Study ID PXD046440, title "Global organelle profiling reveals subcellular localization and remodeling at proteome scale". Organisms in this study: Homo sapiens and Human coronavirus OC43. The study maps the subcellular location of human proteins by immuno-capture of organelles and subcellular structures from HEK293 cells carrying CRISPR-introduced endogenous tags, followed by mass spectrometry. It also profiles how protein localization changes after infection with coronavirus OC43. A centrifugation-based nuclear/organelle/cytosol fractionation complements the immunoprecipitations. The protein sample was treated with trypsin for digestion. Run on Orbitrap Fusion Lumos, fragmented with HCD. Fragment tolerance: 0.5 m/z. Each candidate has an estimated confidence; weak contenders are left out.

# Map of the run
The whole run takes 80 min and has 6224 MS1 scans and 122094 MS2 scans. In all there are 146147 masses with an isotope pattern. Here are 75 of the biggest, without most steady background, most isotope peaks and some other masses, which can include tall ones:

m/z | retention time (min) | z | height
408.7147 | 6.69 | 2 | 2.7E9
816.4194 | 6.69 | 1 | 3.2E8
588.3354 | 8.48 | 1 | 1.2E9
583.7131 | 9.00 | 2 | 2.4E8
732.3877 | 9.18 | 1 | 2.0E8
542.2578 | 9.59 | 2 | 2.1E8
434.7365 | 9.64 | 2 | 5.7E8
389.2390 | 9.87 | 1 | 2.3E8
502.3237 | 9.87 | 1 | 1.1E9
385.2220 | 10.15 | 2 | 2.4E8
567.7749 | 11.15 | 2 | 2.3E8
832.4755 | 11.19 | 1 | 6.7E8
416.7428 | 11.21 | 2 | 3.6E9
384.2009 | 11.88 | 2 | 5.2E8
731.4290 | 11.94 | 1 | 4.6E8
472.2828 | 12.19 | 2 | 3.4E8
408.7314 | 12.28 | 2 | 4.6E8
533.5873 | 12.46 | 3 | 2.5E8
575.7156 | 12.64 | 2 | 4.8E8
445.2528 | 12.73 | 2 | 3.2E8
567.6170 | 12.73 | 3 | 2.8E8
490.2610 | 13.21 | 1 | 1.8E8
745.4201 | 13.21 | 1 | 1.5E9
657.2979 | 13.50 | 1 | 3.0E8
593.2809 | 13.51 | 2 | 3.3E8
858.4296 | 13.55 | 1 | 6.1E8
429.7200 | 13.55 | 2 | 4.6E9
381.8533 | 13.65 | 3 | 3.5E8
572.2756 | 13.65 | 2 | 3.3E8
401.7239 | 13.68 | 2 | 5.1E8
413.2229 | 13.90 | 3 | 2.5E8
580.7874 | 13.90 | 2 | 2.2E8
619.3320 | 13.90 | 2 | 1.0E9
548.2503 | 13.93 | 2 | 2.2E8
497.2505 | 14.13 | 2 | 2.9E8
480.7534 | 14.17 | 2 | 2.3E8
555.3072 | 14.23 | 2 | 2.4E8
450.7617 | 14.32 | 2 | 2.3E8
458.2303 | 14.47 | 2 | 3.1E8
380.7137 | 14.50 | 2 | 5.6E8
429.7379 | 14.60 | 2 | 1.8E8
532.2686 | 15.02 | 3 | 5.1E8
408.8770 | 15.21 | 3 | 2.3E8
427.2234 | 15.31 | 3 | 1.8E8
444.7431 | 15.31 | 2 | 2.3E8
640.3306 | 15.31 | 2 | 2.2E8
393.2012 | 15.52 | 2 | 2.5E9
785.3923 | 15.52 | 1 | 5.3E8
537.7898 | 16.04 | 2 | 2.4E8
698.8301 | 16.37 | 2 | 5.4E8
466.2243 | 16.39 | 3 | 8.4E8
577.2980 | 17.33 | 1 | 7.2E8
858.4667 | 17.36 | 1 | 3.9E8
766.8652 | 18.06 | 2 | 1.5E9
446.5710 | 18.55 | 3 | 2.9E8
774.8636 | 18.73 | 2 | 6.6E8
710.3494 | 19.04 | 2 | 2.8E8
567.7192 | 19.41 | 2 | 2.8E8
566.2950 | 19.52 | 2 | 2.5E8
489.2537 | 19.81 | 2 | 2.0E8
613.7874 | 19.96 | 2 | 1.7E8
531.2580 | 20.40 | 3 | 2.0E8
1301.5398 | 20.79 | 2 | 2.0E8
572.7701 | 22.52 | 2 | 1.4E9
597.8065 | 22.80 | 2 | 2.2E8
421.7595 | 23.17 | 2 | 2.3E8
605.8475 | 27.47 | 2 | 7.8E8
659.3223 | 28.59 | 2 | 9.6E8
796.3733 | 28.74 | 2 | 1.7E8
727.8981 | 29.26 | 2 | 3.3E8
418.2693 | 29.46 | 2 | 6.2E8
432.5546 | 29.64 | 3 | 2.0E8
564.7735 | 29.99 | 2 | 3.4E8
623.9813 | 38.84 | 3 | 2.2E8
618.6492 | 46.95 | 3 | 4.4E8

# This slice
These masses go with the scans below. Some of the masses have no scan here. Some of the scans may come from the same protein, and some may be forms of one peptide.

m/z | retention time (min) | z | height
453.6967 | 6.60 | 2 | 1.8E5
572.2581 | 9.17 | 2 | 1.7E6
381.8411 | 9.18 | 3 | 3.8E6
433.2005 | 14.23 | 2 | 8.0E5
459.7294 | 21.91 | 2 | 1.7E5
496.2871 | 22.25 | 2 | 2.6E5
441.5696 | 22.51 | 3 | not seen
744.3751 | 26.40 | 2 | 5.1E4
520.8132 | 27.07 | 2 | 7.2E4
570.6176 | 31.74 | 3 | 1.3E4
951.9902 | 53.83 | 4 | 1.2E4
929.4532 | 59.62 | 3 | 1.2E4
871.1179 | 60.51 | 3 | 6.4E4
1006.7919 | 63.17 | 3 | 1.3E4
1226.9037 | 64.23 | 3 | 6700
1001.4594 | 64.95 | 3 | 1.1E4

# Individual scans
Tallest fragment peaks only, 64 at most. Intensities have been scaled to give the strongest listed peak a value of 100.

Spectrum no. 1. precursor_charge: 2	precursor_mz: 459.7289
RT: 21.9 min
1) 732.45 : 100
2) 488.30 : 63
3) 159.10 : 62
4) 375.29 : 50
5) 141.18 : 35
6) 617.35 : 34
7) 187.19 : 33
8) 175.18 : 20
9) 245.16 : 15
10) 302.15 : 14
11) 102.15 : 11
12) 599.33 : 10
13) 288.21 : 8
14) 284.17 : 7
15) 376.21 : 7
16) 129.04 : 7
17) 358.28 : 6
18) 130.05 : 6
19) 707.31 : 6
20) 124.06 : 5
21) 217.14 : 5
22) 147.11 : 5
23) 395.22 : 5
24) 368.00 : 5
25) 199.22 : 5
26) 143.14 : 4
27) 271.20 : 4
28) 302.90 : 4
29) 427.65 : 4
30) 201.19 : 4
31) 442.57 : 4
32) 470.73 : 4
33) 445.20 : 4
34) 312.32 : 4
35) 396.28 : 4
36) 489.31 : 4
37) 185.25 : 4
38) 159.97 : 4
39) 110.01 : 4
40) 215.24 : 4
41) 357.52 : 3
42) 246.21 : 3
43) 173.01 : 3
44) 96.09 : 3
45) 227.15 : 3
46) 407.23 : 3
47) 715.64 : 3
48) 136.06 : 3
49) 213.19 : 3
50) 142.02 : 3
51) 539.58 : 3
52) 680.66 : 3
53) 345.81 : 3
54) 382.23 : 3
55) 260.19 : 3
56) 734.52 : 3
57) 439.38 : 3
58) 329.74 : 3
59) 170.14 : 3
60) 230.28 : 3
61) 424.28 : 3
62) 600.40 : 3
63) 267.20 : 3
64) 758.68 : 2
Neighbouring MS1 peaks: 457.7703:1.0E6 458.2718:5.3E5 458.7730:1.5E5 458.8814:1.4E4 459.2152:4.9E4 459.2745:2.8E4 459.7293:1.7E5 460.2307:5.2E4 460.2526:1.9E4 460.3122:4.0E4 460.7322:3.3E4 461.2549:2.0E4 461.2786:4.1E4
Fragment assignments: 175.18: y1 +R | 288.21: y2 +L | 375.29: y3 +S | 488.30: y4 +L | 245.16: y4++ | 617.35: y5 +E | 732.45: y6 +D | 187.19: b2 +GE | 302.15: b3 +D | 271.20: y2-NH3 | 599.33: y5-H2O | 284.17: b3-H2O | 159.10: a2 | 376.21: y3 13C | 489.31: y4 13C
Peptide candidates:
  GEDELSLR | high
Source protein: Mitogen-activated protein kinase kinase kinase 21 (MAP3K21, Q5TCX8)

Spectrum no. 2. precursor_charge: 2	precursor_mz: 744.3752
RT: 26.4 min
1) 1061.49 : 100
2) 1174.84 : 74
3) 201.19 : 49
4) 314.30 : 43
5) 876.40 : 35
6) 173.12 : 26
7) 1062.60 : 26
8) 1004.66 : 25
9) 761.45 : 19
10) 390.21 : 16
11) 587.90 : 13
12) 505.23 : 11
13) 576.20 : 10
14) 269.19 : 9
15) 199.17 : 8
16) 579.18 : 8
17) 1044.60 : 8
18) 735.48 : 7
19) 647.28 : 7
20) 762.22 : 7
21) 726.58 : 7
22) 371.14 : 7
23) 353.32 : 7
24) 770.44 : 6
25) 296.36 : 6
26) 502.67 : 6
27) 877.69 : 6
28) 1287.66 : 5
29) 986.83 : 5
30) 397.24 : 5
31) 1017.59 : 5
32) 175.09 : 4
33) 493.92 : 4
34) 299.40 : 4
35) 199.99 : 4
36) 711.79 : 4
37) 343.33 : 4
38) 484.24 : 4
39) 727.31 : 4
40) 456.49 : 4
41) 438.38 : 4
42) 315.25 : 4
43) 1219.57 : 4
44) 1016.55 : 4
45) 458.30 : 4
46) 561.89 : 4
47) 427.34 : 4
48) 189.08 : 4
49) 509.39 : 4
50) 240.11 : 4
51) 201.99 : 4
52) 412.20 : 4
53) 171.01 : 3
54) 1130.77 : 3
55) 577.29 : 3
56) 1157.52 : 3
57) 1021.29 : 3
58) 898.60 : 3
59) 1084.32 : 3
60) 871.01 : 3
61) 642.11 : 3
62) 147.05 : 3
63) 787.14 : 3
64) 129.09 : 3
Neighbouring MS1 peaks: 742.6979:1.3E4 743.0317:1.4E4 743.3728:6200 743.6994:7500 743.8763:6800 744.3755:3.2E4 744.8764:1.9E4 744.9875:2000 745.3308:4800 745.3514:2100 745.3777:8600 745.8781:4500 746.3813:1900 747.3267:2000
Fragment assignments: 175.09: y1 +R | 390.21: y3 +QS | 505.23: y4 +D | 576.20: y5 +A | 647.28: y6 +A | 761.45: y7 +N | 876.40: y8 +D | 1004.66: y9 +Q | 1061.49: y10 +G | 1174.84: y11 +L | 587.90: y11++ | 1287.66: y12 +I | 201.19: b2 +SL | 314.30: b3 +I | 427.34: b4 +L | 484.24: b5 +G | 727.31: b7 +QD | 1044.60: y10-NH3 | 1157.52: y11-NH3 | 296.36: b3-H2O | 173.12: a2 | 456.49: a5 | 735.48: prec-H2O++ | 577.29: y5 13C | 1062.60: y10 13C
Peptide candidates:
  SLILGQDNAADQSR | high
Source protein: ER membrane protein complex subunit 3 (EMC3, Q9P0I2)

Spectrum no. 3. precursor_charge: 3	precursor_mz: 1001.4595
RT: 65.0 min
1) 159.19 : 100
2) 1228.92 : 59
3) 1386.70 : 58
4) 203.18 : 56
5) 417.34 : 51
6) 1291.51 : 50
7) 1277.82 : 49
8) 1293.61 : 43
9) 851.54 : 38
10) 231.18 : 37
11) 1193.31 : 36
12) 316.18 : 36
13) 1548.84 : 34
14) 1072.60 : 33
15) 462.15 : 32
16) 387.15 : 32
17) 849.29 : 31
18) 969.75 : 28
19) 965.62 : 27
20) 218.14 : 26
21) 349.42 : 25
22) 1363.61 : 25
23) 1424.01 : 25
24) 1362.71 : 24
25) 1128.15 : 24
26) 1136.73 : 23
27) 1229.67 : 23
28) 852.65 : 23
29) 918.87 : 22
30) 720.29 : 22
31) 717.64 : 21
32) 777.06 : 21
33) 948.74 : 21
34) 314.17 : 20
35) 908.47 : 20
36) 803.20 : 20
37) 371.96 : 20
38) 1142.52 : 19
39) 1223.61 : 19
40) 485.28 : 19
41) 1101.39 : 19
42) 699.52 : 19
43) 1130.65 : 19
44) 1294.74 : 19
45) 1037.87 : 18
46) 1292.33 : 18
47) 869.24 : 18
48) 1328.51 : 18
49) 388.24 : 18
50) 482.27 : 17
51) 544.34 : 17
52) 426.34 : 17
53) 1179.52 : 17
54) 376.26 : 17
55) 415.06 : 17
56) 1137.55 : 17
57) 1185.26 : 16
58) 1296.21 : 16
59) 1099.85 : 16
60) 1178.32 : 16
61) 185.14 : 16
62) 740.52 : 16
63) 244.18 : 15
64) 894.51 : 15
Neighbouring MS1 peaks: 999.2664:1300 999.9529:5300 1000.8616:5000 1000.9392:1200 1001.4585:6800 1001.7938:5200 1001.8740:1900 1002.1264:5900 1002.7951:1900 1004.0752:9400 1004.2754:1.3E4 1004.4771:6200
Fragment assignments: 218.14: y2 +AK | 349.42: y3 +M | 462.15: y4 +L | 720.29: y6 +EE | 849.29: y7 +E | 948.74: y8 +V | 1291.51: y11 +LDD | 1362.71: y12 +A | 1548.84: y13 +W | 965.62: y16++ +DHQ(+0.98) | 1072.60: y18++ +LT | 1193.31: y20++ +LE | 1228.92: y21++ +A | 1293.61: y22++ +E | 1386.70: y23++ +W | 231.18: b2 +TE | 417.34: b3 +W | 1128.15: y19-H2O++ | 203.18: a2 | 159.19: W immonium | 1292.33: y11 13C | 1363.61: y12 13C
Peptide candidates:
  TEWEALELTDHQ(+0.98)WALDDVEEELMAK | fairly high
Source protein: ER membrane protein complex subunit 3 (EMC3, Q9P0I2)

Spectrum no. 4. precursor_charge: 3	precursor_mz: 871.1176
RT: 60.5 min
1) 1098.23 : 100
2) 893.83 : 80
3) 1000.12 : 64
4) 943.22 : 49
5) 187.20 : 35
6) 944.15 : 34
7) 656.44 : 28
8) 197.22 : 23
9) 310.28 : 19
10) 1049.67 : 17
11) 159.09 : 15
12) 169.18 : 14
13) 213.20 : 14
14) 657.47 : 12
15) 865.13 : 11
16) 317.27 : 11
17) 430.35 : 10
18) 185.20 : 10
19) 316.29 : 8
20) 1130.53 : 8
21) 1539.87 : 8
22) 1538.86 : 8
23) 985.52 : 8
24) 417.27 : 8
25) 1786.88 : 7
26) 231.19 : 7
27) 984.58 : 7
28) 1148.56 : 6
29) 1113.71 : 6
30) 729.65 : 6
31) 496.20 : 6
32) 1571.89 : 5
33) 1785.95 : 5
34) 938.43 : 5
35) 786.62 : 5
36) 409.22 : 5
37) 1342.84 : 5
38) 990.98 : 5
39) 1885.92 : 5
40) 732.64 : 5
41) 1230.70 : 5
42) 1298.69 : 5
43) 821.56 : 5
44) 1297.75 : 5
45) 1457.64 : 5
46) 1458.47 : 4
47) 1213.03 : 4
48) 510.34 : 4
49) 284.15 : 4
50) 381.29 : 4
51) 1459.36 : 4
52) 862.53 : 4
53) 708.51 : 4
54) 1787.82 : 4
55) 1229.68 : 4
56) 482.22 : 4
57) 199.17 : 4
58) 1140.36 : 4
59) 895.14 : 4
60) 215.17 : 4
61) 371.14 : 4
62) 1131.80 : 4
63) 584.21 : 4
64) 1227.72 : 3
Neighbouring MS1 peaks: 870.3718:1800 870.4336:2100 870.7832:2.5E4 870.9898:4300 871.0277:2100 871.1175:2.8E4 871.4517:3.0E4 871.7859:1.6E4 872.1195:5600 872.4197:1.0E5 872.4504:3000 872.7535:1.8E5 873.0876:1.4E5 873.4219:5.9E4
Fragment assignments: none made
Peptide candidates: unknown

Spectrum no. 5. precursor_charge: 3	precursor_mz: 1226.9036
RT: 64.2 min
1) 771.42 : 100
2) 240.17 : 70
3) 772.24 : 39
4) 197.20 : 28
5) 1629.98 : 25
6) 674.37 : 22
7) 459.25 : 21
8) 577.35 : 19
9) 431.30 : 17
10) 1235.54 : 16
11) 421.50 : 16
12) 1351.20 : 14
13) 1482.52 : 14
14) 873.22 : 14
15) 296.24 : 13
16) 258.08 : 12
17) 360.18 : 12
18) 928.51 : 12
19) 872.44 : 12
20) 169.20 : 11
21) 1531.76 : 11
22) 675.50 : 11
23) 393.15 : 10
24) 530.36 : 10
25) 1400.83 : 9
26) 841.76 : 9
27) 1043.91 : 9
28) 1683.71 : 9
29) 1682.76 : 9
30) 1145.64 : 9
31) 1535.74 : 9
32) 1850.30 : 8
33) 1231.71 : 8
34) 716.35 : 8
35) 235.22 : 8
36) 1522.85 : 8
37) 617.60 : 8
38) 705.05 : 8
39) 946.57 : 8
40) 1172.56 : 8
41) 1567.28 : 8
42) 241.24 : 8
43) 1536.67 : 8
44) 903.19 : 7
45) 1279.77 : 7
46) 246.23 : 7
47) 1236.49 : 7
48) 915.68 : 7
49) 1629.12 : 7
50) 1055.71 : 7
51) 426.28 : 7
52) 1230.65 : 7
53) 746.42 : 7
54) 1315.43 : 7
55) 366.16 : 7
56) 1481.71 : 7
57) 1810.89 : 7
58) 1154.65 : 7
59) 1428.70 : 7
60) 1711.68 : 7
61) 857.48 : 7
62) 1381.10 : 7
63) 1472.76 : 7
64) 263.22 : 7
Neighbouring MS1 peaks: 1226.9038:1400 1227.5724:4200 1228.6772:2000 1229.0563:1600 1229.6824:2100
Fragment assignments: 577.35: y5 | 674.37: y6 +P | 771.42: y7 +P | 872.44: y8 +T | 1172.56: y10 +YH | 1535.74: y13 +SEF | 1682.76: y14 +F | 1043.91: y17++ +DC(+57.02)Q(+0.98) | 1351.20: y23++ | 1400.83: y24++ +V | 1482.52: y25++ +Y | 1531.76: y26++ +V | 1629.98: y28++ +PV | 258.08: b3 +GTV | 716.35: b7 | 1154.65: y10-H2O | 1522.85: y26-H2O++ | 240.17: b3-H2O | 393.15: a4 | 675.50: y6 13C | 772.24: y7 13C | 1536.67: y13 13C | 1683.71: y14 13C
Peptide candidates:
  GTVYPVVYVDDSAILDC(+57.02)Q(+0.98)FSEFYHTPPPGFEK | medium
  GTVYPVVYVDDSAILDC(+57.02)QFSEFYHTPPPGFEK at M+1 | very low
Source protein: SPRY domain-containing protein 7 (SPRYD7, Q5W111), if the peptide is right

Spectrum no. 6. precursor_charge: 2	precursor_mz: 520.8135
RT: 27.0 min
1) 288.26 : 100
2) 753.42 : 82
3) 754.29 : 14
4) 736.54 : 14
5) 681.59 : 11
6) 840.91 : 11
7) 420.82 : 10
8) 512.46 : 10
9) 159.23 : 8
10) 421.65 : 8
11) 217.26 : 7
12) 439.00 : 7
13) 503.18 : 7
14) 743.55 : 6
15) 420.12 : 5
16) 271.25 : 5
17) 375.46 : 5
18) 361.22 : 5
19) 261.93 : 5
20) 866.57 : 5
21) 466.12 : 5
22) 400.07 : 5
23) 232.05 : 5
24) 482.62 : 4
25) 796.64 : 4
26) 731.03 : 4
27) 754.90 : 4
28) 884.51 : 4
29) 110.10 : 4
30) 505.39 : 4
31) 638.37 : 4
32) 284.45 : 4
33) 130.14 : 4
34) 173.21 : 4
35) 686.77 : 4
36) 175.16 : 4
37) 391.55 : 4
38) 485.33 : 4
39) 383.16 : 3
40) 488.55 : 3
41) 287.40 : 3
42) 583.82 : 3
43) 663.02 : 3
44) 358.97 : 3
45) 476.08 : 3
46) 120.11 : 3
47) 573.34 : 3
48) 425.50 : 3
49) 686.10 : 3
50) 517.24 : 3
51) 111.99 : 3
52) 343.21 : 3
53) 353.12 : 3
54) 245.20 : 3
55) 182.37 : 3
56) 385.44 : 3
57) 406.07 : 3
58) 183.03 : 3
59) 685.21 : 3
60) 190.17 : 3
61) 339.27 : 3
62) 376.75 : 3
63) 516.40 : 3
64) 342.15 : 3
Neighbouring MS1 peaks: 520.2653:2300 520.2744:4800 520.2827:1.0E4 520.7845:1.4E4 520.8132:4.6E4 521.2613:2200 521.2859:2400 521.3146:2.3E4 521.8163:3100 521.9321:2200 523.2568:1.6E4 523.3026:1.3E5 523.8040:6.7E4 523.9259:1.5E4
Fragment assignments: 175.16: y1 +R | 420.82: y7++ | 866.57: b8 | 183.03: b2-H2O | 173.21: a2 | 288.26: y2 or b3 | 736.54: b7-NH3 or y6-NH3 | 753.42: y6 or b7
Peptide candidates:
  EASPLRVIR | low
  RLSLPADIR | very low
Source protein: DDB1- and CUL4-associated factor 10 (DCAF10, Q5QP82), if the peptide is right

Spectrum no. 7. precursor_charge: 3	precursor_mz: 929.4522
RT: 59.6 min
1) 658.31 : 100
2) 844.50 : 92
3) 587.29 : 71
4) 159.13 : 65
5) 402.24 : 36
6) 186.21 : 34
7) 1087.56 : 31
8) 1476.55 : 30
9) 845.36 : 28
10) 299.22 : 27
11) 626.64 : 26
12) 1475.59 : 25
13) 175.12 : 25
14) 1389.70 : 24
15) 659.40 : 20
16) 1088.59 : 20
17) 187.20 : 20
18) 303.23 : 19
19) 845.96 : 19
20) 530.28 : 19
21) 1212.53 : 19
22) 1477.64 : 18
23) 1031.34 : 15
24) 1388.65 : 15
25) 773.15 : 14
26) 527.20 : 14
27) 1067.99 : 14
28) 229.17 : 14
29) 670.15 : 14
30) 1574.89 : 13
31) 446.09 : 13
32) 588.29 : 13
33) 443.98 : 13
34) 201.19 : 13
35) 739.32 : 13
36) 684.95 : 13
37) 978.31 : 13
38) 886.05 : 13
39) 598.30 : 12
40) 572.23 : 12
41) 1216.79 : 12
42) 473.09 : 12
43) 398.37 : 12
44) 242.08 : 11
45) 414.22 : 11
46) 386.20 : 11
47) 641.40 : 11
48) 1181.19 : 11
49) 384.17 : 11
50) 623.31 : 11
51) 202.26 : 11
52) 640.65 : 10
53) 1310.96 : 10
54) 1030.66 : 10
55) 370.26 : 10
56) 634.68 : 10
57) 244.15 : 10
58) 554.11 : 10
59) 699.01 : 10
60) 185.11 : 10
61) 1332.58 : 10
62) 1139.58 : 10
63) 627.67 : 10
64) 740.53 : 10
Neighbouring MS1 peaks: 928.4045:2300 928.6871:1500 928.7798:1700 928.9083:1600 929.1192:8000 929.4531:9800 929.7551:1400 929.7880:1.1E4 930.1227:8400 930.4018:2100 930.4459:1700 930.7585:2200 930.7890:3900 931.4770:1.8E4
Fragment assignments: 175.12: y1 +R | 303.23: y2 +Q | 402.24: y3 +V | 530.28: y4 +Q | 587.29: y5 +G | 658.31: y6 +A | 844.50: y7 +W | 1030.66: y8 +W | 1087.56: y9 +G | 1388.65: y12 +GDE | 1475.59: y13 +S | 1574.89: y14 +V | 186.21: b2 +GQ | 299.22: b3 +L | 398.37: b4 +V | 527.20: b5 +E | 739.32: b7 +VL | 384.17: y3-H2O | 641.40: y6-NH3 | 370.26: a4 or b7++ | 159.13: W immonium | 588.29: y5 13C | 659.40: y6 13C | 845.36: y7 13C | 1088.59: y9 13C
Peptide candidates:
  GQLVEVLSQDAAVSGDEGWWAGQVQR at M+1 | medium
  GQLVEVLSQ(+0.98)DAAVSGDEGWWAGQVQR | very low
Source protein: Mitogen-activated protein kinase kinase kinase 21 (MAP3K21, Q5TCX8)

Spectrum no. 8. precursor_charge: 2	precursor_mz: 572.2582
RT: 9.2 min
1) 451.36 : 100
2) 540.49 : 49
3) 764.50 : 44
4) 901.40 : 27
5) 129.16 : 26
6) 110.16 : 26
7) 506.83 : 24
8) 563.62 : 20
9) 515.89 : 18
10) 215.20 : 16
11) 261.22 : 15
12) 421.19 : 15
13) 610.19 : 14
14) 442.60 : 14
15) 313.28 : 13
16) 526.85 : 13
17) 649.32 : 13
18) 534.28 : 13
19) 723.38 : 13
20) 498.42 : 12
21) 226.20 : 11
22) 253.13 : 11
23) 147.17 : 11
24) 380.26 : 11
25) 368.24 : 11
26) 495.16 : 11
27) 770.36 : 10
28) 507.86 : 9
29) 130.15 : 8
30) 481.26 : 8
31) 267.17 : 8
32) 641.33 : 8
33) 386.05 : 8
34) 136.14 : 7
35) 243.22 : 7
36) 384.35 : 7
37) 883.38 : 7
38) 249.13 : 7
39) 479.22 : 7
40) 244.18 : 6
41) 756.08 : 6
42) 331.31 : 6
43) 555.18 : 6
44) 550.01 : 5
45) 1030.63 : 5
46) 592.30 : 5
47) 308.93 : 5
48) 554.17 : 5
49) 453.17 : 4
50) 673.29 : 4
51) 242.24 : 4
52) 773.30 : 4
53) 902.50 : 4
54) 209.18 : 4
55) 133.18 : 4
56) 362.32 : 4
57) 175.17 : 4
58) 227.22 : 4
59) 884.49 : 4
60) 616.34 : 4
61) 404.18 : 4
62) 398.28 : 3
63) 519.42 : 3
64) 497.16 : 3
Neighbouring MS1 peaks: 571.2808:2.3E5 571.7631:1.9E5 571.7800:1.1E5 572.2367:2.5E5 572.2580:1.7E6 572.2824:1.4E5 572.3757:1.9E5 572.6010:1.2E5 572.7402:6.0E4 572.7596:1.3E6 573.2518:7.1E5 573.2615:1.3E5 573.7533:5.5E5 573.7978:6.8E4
Fragment assignments: 147.17: y1 +K | 261.22: y2 +N | 421.19: y3 +C(+57.02) | 534.28: y4 +I | 649.32: y5 +D | 764.50: y6 +D | 901.40: y7 +H | 451.36: y7++ | 515.89: y8++ +E | 380.26: b3 +IEH | 495.16: b4 +D | 610.19: b5 +D | 723.38: b6 +I | 129.16: y1-H2O | 404.18: y3-NH3 | 506.83: y8-H2O++ | 592.30: b5-H2O | 215.20: a2 | 563.62: prec-H2O++ | 110.16: H immonium | 902.50: y7 13C
Peptide candidates:
  IEHDDIC(+57.02)NK | high
Source protein: Mitogen-activated protein kinase kinase kinase 21 (MAP3K21, Q5TCX8)

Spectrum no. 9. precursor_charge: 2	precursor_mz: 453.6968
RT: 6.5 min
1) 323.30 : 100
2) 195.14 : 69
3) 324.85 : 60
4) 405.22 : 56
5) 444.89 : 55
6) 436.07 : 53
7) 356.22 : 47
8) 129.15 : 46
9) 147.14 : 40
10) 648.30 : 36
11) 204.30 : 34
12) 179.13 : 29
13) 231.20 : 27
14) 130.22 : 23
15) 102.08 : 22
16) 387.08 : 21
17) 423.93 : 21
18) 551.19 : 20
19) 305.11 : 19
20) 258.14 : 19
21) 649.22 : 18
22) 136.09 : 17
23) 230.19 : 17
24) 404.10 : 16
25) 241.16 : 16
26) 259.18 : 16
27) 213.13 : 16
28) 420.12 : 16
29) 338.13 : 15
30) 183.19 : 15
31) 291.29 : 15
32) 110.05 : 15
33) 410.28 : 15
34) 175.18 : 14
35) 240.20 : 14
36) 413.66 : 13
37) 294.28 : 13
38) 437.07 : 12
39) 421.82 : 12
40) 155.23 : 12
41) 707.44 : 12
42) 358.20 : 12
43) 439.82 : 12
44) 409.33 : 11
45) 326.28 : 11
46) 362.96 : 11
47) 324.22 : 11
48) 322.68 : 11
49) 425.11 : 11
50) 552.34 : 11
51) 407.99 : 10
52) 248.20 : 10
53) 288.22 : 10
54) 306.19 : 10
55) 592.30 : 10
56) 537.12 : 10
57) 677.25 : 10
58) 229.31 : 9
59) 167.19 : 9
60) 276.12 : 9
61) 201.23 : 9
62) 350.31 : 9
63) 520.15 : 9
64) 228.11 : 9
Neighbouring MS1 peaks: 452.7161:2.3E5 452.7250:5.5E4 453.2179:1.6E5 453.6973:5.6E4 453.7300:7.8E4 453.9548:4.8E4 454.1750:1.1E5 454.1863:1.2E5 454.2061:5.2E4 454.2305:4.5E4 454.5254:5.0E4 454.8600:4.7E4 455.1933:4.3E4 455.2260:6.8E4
Fragment assignments: 147.14: y1 +K | 204.30: y2 +G | 291.29: y3 +S | 420.12: y4 +E | 551.19: y5 +M | 648.30: y6 +P | 324.85: y6++ | 356.22: b3 +EEP | 129.15: y1-H2O | 241.16: b2-H2O | 338.13: b3-H2O | 102.08: a1 | 231.20: a2 | 444.89: prec-H2O++ | 649.22: y6 13C
Peptide candidates:
  EEPMESGK | high
Source protein: Anoctamin-10 (ANO10, Q9NW15)

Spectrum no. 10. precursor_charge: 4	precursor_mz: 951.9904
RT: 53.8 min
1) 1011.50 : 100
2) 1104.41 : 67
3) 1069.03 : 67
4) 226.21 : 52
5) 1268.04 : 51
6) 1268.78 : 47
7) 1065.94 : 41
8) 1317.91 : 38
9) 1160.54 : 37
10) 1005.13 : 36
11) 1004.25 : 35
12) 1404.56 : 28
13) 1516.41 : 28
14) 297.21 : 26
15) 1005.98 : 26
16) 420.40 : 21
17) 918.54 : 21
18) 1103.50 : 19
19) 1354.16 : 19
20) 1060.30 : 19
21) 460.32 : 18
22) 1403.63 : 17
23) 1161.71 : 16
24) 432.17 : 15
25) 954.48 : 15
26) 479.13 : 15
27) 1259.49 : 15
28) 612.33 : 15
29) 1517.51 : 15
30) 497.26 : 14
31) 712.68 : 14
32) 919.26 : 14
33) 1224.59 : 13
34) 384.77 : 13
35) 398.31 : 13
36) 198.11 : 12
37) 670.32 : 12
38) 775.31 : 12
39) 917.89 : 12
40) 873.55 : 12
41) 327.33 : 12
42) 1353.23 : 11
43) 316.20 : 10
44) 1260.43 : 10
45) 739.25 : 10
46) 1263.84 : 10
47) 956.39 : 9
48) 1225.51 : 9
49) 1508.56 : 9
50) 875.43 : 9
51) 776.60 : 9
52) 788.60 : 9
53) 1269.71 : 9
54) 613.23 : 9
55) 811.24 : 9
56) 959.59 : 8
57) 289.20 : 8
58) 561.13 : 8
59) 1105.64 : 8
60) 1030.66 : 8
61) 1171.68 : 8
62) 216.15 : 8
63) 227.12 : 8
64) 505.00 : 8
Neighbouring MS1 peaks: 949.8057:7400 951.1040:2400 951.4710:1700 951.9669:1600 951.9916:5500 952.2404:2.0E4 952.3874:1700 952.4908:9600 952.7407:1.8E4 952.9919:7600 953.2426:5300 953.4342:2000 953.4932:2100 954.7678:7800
Fragment assignments: 289.20: y3 +AAK | 875.43: y8 | 1263.84: y12 | 788.60: y15++ +VGR | 1004.25: y19++ | 712.68: y20+++ +Q | 1103.50: y21++ +A | 1160.54: y22++ +L | 1224.59: y23++ +Q | 1268.04: y24++ +S | 1403.63: y27++ +TAV | 316.20: b3 +SDL | 612.33: b6 +PQA | 775.31: b7 +Y | 1065.94: b20++
Peptide candidates:
  SDLPQAYPQTAVSQLAQTAC(+57.02)VVGRPGPHPTQFLAAK | fairly high
Source protein: Mitogen-activated protein kinase kinase kinase 21 (MAP3K21, Q5TCX8)

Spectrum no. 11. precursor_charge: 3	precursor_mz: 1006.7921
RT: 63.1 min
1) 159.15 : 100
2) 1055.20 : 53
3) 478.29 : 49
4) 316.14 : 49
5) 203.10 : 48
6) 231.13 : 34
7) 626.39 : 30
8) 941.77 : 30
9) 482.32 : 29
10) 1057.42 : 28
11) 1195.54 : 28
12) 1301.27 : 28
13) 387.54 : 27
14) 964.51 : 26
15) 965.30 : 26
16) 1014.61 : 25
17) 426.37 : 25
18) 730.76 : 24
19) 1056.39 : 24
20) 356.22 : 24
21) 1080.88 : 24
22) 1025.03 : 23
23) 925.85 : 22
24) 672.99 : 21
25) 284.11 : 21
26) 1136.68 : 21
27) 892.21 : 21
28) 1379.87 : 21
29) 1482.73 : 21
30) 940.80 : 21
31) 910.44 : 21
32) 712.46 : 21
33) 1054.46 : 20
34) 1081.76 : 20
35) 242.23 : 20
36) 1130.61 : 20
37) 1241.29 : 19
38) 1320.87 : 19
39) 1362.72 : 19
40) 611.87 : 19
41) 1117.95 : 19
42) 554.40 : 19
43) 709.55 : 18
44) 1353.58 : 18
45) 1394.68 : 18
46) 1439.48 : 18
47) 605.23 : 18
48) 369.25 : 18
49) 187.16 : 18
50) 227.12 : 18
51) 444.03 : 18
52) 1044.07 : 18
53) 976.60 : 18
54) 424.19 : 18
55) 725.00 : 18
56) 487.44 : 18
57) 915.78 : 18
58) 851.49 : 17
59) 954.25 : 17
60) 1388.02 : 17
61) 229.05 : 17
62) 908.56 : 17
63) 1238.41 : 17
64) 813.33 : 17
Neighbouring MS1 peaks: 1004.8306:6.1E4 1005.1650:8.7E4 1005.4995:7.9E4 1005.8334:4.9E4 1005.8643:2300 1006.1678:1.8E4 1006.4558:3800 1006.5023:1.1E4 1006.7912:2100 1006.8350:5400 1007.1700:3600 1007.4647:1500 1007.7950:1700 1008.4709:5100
Fragment assignments: none made
Peptide candidates: no confident match

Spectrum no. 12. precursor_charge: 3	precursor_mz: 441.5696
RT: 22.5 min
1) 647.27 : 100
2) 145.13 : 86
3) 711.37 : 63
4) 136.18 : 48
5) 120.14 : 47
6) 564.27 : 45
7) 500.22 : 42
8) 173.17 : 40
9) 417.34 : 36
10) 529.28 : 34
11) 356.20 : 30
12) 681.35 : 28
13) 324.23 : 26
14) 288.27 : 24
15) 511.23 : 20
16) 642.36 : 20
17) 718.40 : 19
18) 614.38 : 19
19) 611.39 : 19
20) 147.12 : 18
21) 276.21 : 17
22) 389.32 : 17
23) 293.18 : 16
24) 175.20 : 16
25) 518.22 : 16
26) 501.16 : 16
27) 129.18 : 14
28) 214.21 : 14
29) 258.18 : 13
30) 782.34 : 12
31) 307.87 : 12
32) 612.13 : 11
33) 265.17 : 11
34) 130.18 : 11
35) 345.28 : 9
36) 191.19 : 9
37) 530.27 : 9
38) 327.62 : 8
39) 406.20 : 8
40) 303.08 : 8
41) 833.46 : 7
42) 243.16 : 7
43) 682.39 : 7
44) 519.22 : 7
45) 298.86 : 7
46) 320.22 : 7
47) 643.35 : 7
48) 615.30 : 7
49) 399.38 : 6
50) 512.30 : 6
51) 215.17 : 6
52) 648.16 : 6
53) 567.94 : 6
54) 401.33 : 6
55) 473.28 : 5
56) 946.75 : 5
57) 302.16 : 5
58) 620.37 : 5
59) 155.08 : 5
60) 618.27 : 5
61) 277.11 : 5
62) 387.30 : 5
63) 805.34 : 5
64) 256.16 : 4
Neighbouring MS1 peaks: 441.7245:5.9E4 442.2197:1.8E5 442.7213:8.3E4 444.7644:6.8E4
Fragment assignments: 147.12: y1 +K | 276.21: y2 +E | 389.32: y3 +L | 518.22: y4 +E | 681.35: y5 +Y | 567.94: y9++ | 611.39: y10++ +S | 345.28: b3 +TSR | 173.17: b3++ | 529.28: b5 +PS | 265.17: b5++ | 642.36: b6 +I | 805.34: b7 +Y | 129.18: y1-H2O | 258.18: y2-H2O | 511.23: b5-H2O | 256.16: b5-H2O++ | 136.18: Y immonium | 530.27: b5 13C | 643.35: b6 13C | 682.39: y5 13C
Peptide candidates:
  TSRPSIYELEK | high
Source protein: Mitogen-activated protein kinase kinase kinase 21 (MAP3K21, Q5TCX8)

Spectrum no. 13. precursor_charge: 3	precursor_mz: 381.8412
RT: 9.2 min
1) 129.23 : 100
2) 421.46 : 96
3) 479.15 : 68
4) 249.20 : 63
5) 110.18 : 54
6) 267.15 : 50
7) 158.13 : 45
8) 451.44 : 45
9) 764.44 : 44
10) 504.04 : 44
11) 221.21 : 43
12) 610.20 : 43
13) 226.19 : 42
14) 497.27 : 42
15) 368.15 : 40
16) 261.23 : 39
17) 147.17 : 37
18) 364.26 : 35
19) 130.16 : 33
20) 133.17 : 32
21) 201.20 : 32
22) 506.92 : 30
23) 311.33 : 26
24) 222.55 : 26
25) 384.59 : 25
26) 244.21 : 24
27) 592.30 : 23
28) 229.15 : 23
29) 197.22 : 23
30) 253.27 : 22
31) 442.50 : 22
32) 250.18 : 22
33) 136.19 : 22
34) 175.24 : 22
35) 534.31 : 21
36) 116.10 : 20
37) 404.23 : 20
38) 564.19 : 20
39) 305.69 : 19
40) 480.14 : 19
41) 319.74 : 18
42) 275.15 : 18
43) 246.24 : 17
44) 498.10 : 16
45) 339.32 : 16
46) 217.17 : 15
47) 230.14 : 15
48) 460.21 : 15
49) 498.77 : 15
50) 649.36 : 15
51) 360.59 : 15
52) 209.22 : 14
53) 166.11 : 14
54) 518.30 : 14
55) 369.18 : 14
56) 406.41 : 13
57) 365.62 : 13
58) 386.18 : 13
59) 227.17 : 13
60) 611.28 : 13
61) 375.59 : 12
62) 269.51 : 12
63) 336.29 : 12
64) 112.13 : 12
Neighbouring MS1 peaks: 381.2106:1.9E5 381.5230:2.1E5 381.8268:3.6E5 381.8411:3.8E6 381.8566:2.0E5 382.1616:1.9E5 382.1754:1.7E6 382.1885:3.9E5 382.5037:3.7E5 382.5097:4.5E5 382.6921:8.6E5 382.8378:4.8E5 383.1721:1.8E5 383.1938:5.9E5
The same neutral mass as scan 8, at another charge and at about the same time. Recurring here: that scan's b5, y1, y2, y3, y4, y5, y6 and y7++.
Fragment assignments: 147.17: y1 +K | 261.23: y2 +N | 421.46: y3 +C(+57.02) | 534.31: y4 +I | 649.36: y5 +D | 764.44: y6 +D | 451.44: y7++ +H | 610.20: b5 | 305.69: b5++ | 129.23: y1-H2O | 244.21: y2-NH3 | 404.23: y3-NH3 | 442.50: b7++ or y7-H2O++ | 110.18: H immonium | 611.28: b5 13C
Peptide candidates:
  IEHDDIC(+57.02)NK | high
Source protein: Mitogen-activated protein kinase kinase kinase 21 (MAP3K21, Q5TCX8)

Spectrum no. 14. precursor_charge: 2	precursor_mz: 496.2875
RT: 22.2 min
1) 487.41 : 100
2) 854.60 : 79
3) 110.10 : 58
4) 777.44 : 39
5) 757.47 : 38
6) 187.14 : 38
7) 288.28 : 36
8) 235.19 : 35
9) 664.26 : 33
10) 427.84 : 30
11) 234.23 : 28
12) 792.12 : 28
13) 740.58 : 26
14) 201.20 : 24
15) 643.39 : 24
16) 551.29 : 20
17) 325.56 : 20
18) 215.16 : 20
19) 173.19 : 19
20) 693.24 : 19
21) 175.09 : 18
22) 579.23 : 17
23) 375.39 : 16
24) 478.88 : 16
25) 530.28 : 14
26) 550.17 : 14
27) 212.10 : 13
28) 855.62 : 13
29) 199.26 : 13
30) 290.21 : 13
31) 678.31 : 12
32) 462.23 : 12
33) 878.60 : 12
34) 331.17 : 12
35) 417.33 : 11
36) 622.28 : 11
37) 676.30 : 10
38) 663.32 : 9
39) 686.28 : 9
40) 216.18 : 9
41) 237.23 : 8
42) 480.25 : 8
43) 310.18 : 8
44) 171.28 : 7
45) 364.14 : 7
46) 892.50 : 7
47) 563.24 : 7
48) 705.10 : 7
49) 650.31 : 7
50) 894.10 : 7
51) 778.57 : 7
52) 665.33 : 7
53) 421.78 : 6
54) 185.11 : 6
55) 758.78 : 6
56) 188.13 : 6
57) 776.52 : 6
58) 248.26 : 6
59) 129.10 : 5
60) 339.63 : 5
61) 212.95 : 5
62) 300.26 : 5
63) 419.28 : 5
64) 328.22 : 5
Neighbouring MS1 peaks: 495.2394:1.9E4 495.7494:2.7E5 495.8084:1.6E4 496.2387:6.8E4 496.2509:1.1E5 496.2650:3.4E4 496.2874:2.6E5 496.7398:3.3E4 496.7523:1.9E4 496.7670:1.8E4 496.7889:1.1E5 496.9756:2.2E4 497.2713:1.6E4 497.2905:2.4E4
Fragment assignments: 175.09: y1 +R | 288.28: y2 +L | 417.33: y3 +E | 530.28: y4 +I | 643.39: y5 +I | 757.47: y6 +N | 854.60: y7 +P | 427.84: y7++ | 235.19: b2 +HP | 462.23: b4 +NI | 331.17: b3-H2O | 686.28: b6-H2O | 487.41: prec-H2O++ | 855.62: y7 13C
Peptide candidates:
  HPNIIELR | high
Source protein: Mitogen-activated protein kinase kinase kinase 21 (MAP3K21, Q5TCX8)

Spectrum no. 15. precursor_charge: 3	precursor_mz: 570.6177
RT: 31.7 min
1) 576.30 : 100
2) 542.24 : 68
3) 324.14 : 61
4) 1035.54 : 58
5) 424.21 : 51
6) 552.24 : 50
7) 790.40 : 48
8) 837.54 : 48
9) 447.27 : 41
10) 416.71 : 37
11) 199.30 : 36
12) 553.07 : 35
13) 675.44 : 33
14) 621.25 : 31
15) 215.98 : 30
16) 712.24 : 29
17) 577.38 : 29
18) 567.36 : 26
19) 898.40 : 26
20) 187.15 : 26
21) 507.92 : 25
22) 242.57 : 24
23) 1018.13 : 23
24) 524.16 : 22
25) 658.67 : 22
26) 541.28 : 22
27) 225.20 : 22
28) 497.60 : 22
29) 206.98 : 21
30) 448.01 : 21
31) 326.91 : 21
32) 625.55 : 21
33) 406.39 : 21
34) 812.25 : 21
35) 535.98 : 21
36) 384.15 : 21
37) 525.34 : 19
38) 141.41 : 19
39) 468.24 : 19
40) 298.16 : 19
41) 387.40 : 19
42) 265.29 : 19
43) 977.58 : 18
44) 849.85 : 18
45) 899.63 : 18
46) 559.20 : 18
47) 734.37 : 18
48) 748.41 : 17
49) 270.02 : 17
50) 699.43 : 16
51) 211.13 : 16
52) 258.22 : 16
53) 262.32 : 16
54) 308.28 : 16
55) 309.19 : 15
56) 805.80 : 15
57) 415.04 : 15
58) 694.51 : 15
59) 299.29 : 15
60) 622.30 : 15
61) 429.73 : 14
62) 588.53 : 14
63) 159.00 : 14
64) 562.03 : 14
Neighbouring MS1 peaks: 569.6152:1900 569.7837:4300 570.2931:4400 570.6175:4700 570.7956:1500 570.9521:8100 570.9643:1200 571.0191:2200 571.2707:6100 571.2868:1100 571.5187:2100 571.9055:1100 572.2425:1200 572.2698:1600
Fragment assignments: 447.27: y4 | 576.30: y5 +E | 675.44: y6 +V | 790.40: y7 +D | 812.25: y15++ | 225.20: b2 +SH | 324.14: b3 +V | 211.13: b4++ +P | 621.25: b6 +SL | 1035.54: b10 | 734.37: b7 or y14-H2O++ | 577.38: y5 13C | 622.30: b6 13C
Peptide candidates:
  SHVPSLLDADVEGQSR | high
Source protein: Mitogen-activated protein kinase kinase kinase 21 (MAP3K21, Q5TCX8)

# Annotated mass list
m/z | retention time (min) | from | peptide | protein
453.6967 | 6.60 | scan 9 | EEPMESGK | ANO10
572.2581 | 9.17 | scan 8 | IEHDDIC(+57.02)NK | MAP3K21
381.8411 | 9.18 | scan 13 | IEHDDIC(+57.02)NK | MAP3K21
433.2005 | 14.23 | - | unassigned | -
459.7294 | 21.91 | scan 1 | GEDELSLR | MAP3K21
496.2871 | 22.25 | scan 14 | HPNIIELR | MAP3K21
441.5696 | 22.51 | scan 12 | TSRPSIYELEK | MAP3K21
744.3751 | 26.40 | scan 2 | SLILGQDNAADQSR | EMC3
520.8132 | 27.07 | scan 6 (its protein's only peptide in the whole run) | EASPLRVIR (only a guess) | DCAF10, if the peptide is right (rests on one peptide)
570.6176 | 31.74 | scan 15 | SHVPSLLDADVEGQSR | MAP3K21
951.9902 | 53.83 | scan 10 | SDLPQAYPQTAVSQLAQTAC(+57.02)VVGRPGPHPTQFLAAK | MAP3K21
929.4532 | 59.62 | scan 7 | GQLVEVLSQDAAVSGDEGWWAGQVQR at M+1 (uncertain) | MAP3K21
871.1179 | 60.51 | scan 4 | unassigned | -
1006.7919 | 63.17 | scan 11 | unassigned | -
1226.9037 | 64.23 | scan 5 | GTVYPVVYVDDSAILDC(+57.02)Q(+0.98)FSEFYHTPPPGFEK (uncertain) | SPRYD7, if the peptide is right
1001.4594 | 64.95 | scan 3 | TEWEALELTDHQ(+0.98)WALDDVEEELMAK | EMC3

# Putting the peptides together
- Scans 1, 7, 8, 10, 12, 13, 14 and 15: 7 peptides of Mitogen-activated protein kinase kinase kinase 21 (MAP3K21, Q5TCX8). These scans cover residues 53-60, 62-87, 180-187, 275-283, 954-989, 994-1009 and 1022-1032 of its 1036 residues.
- Scans 2 and 3: 2 peptides of ER membrane protein complex subunit 3 (EMC3, Q9P0I2). These scans cover residues 184-197 and 220-244 of its 261 residues.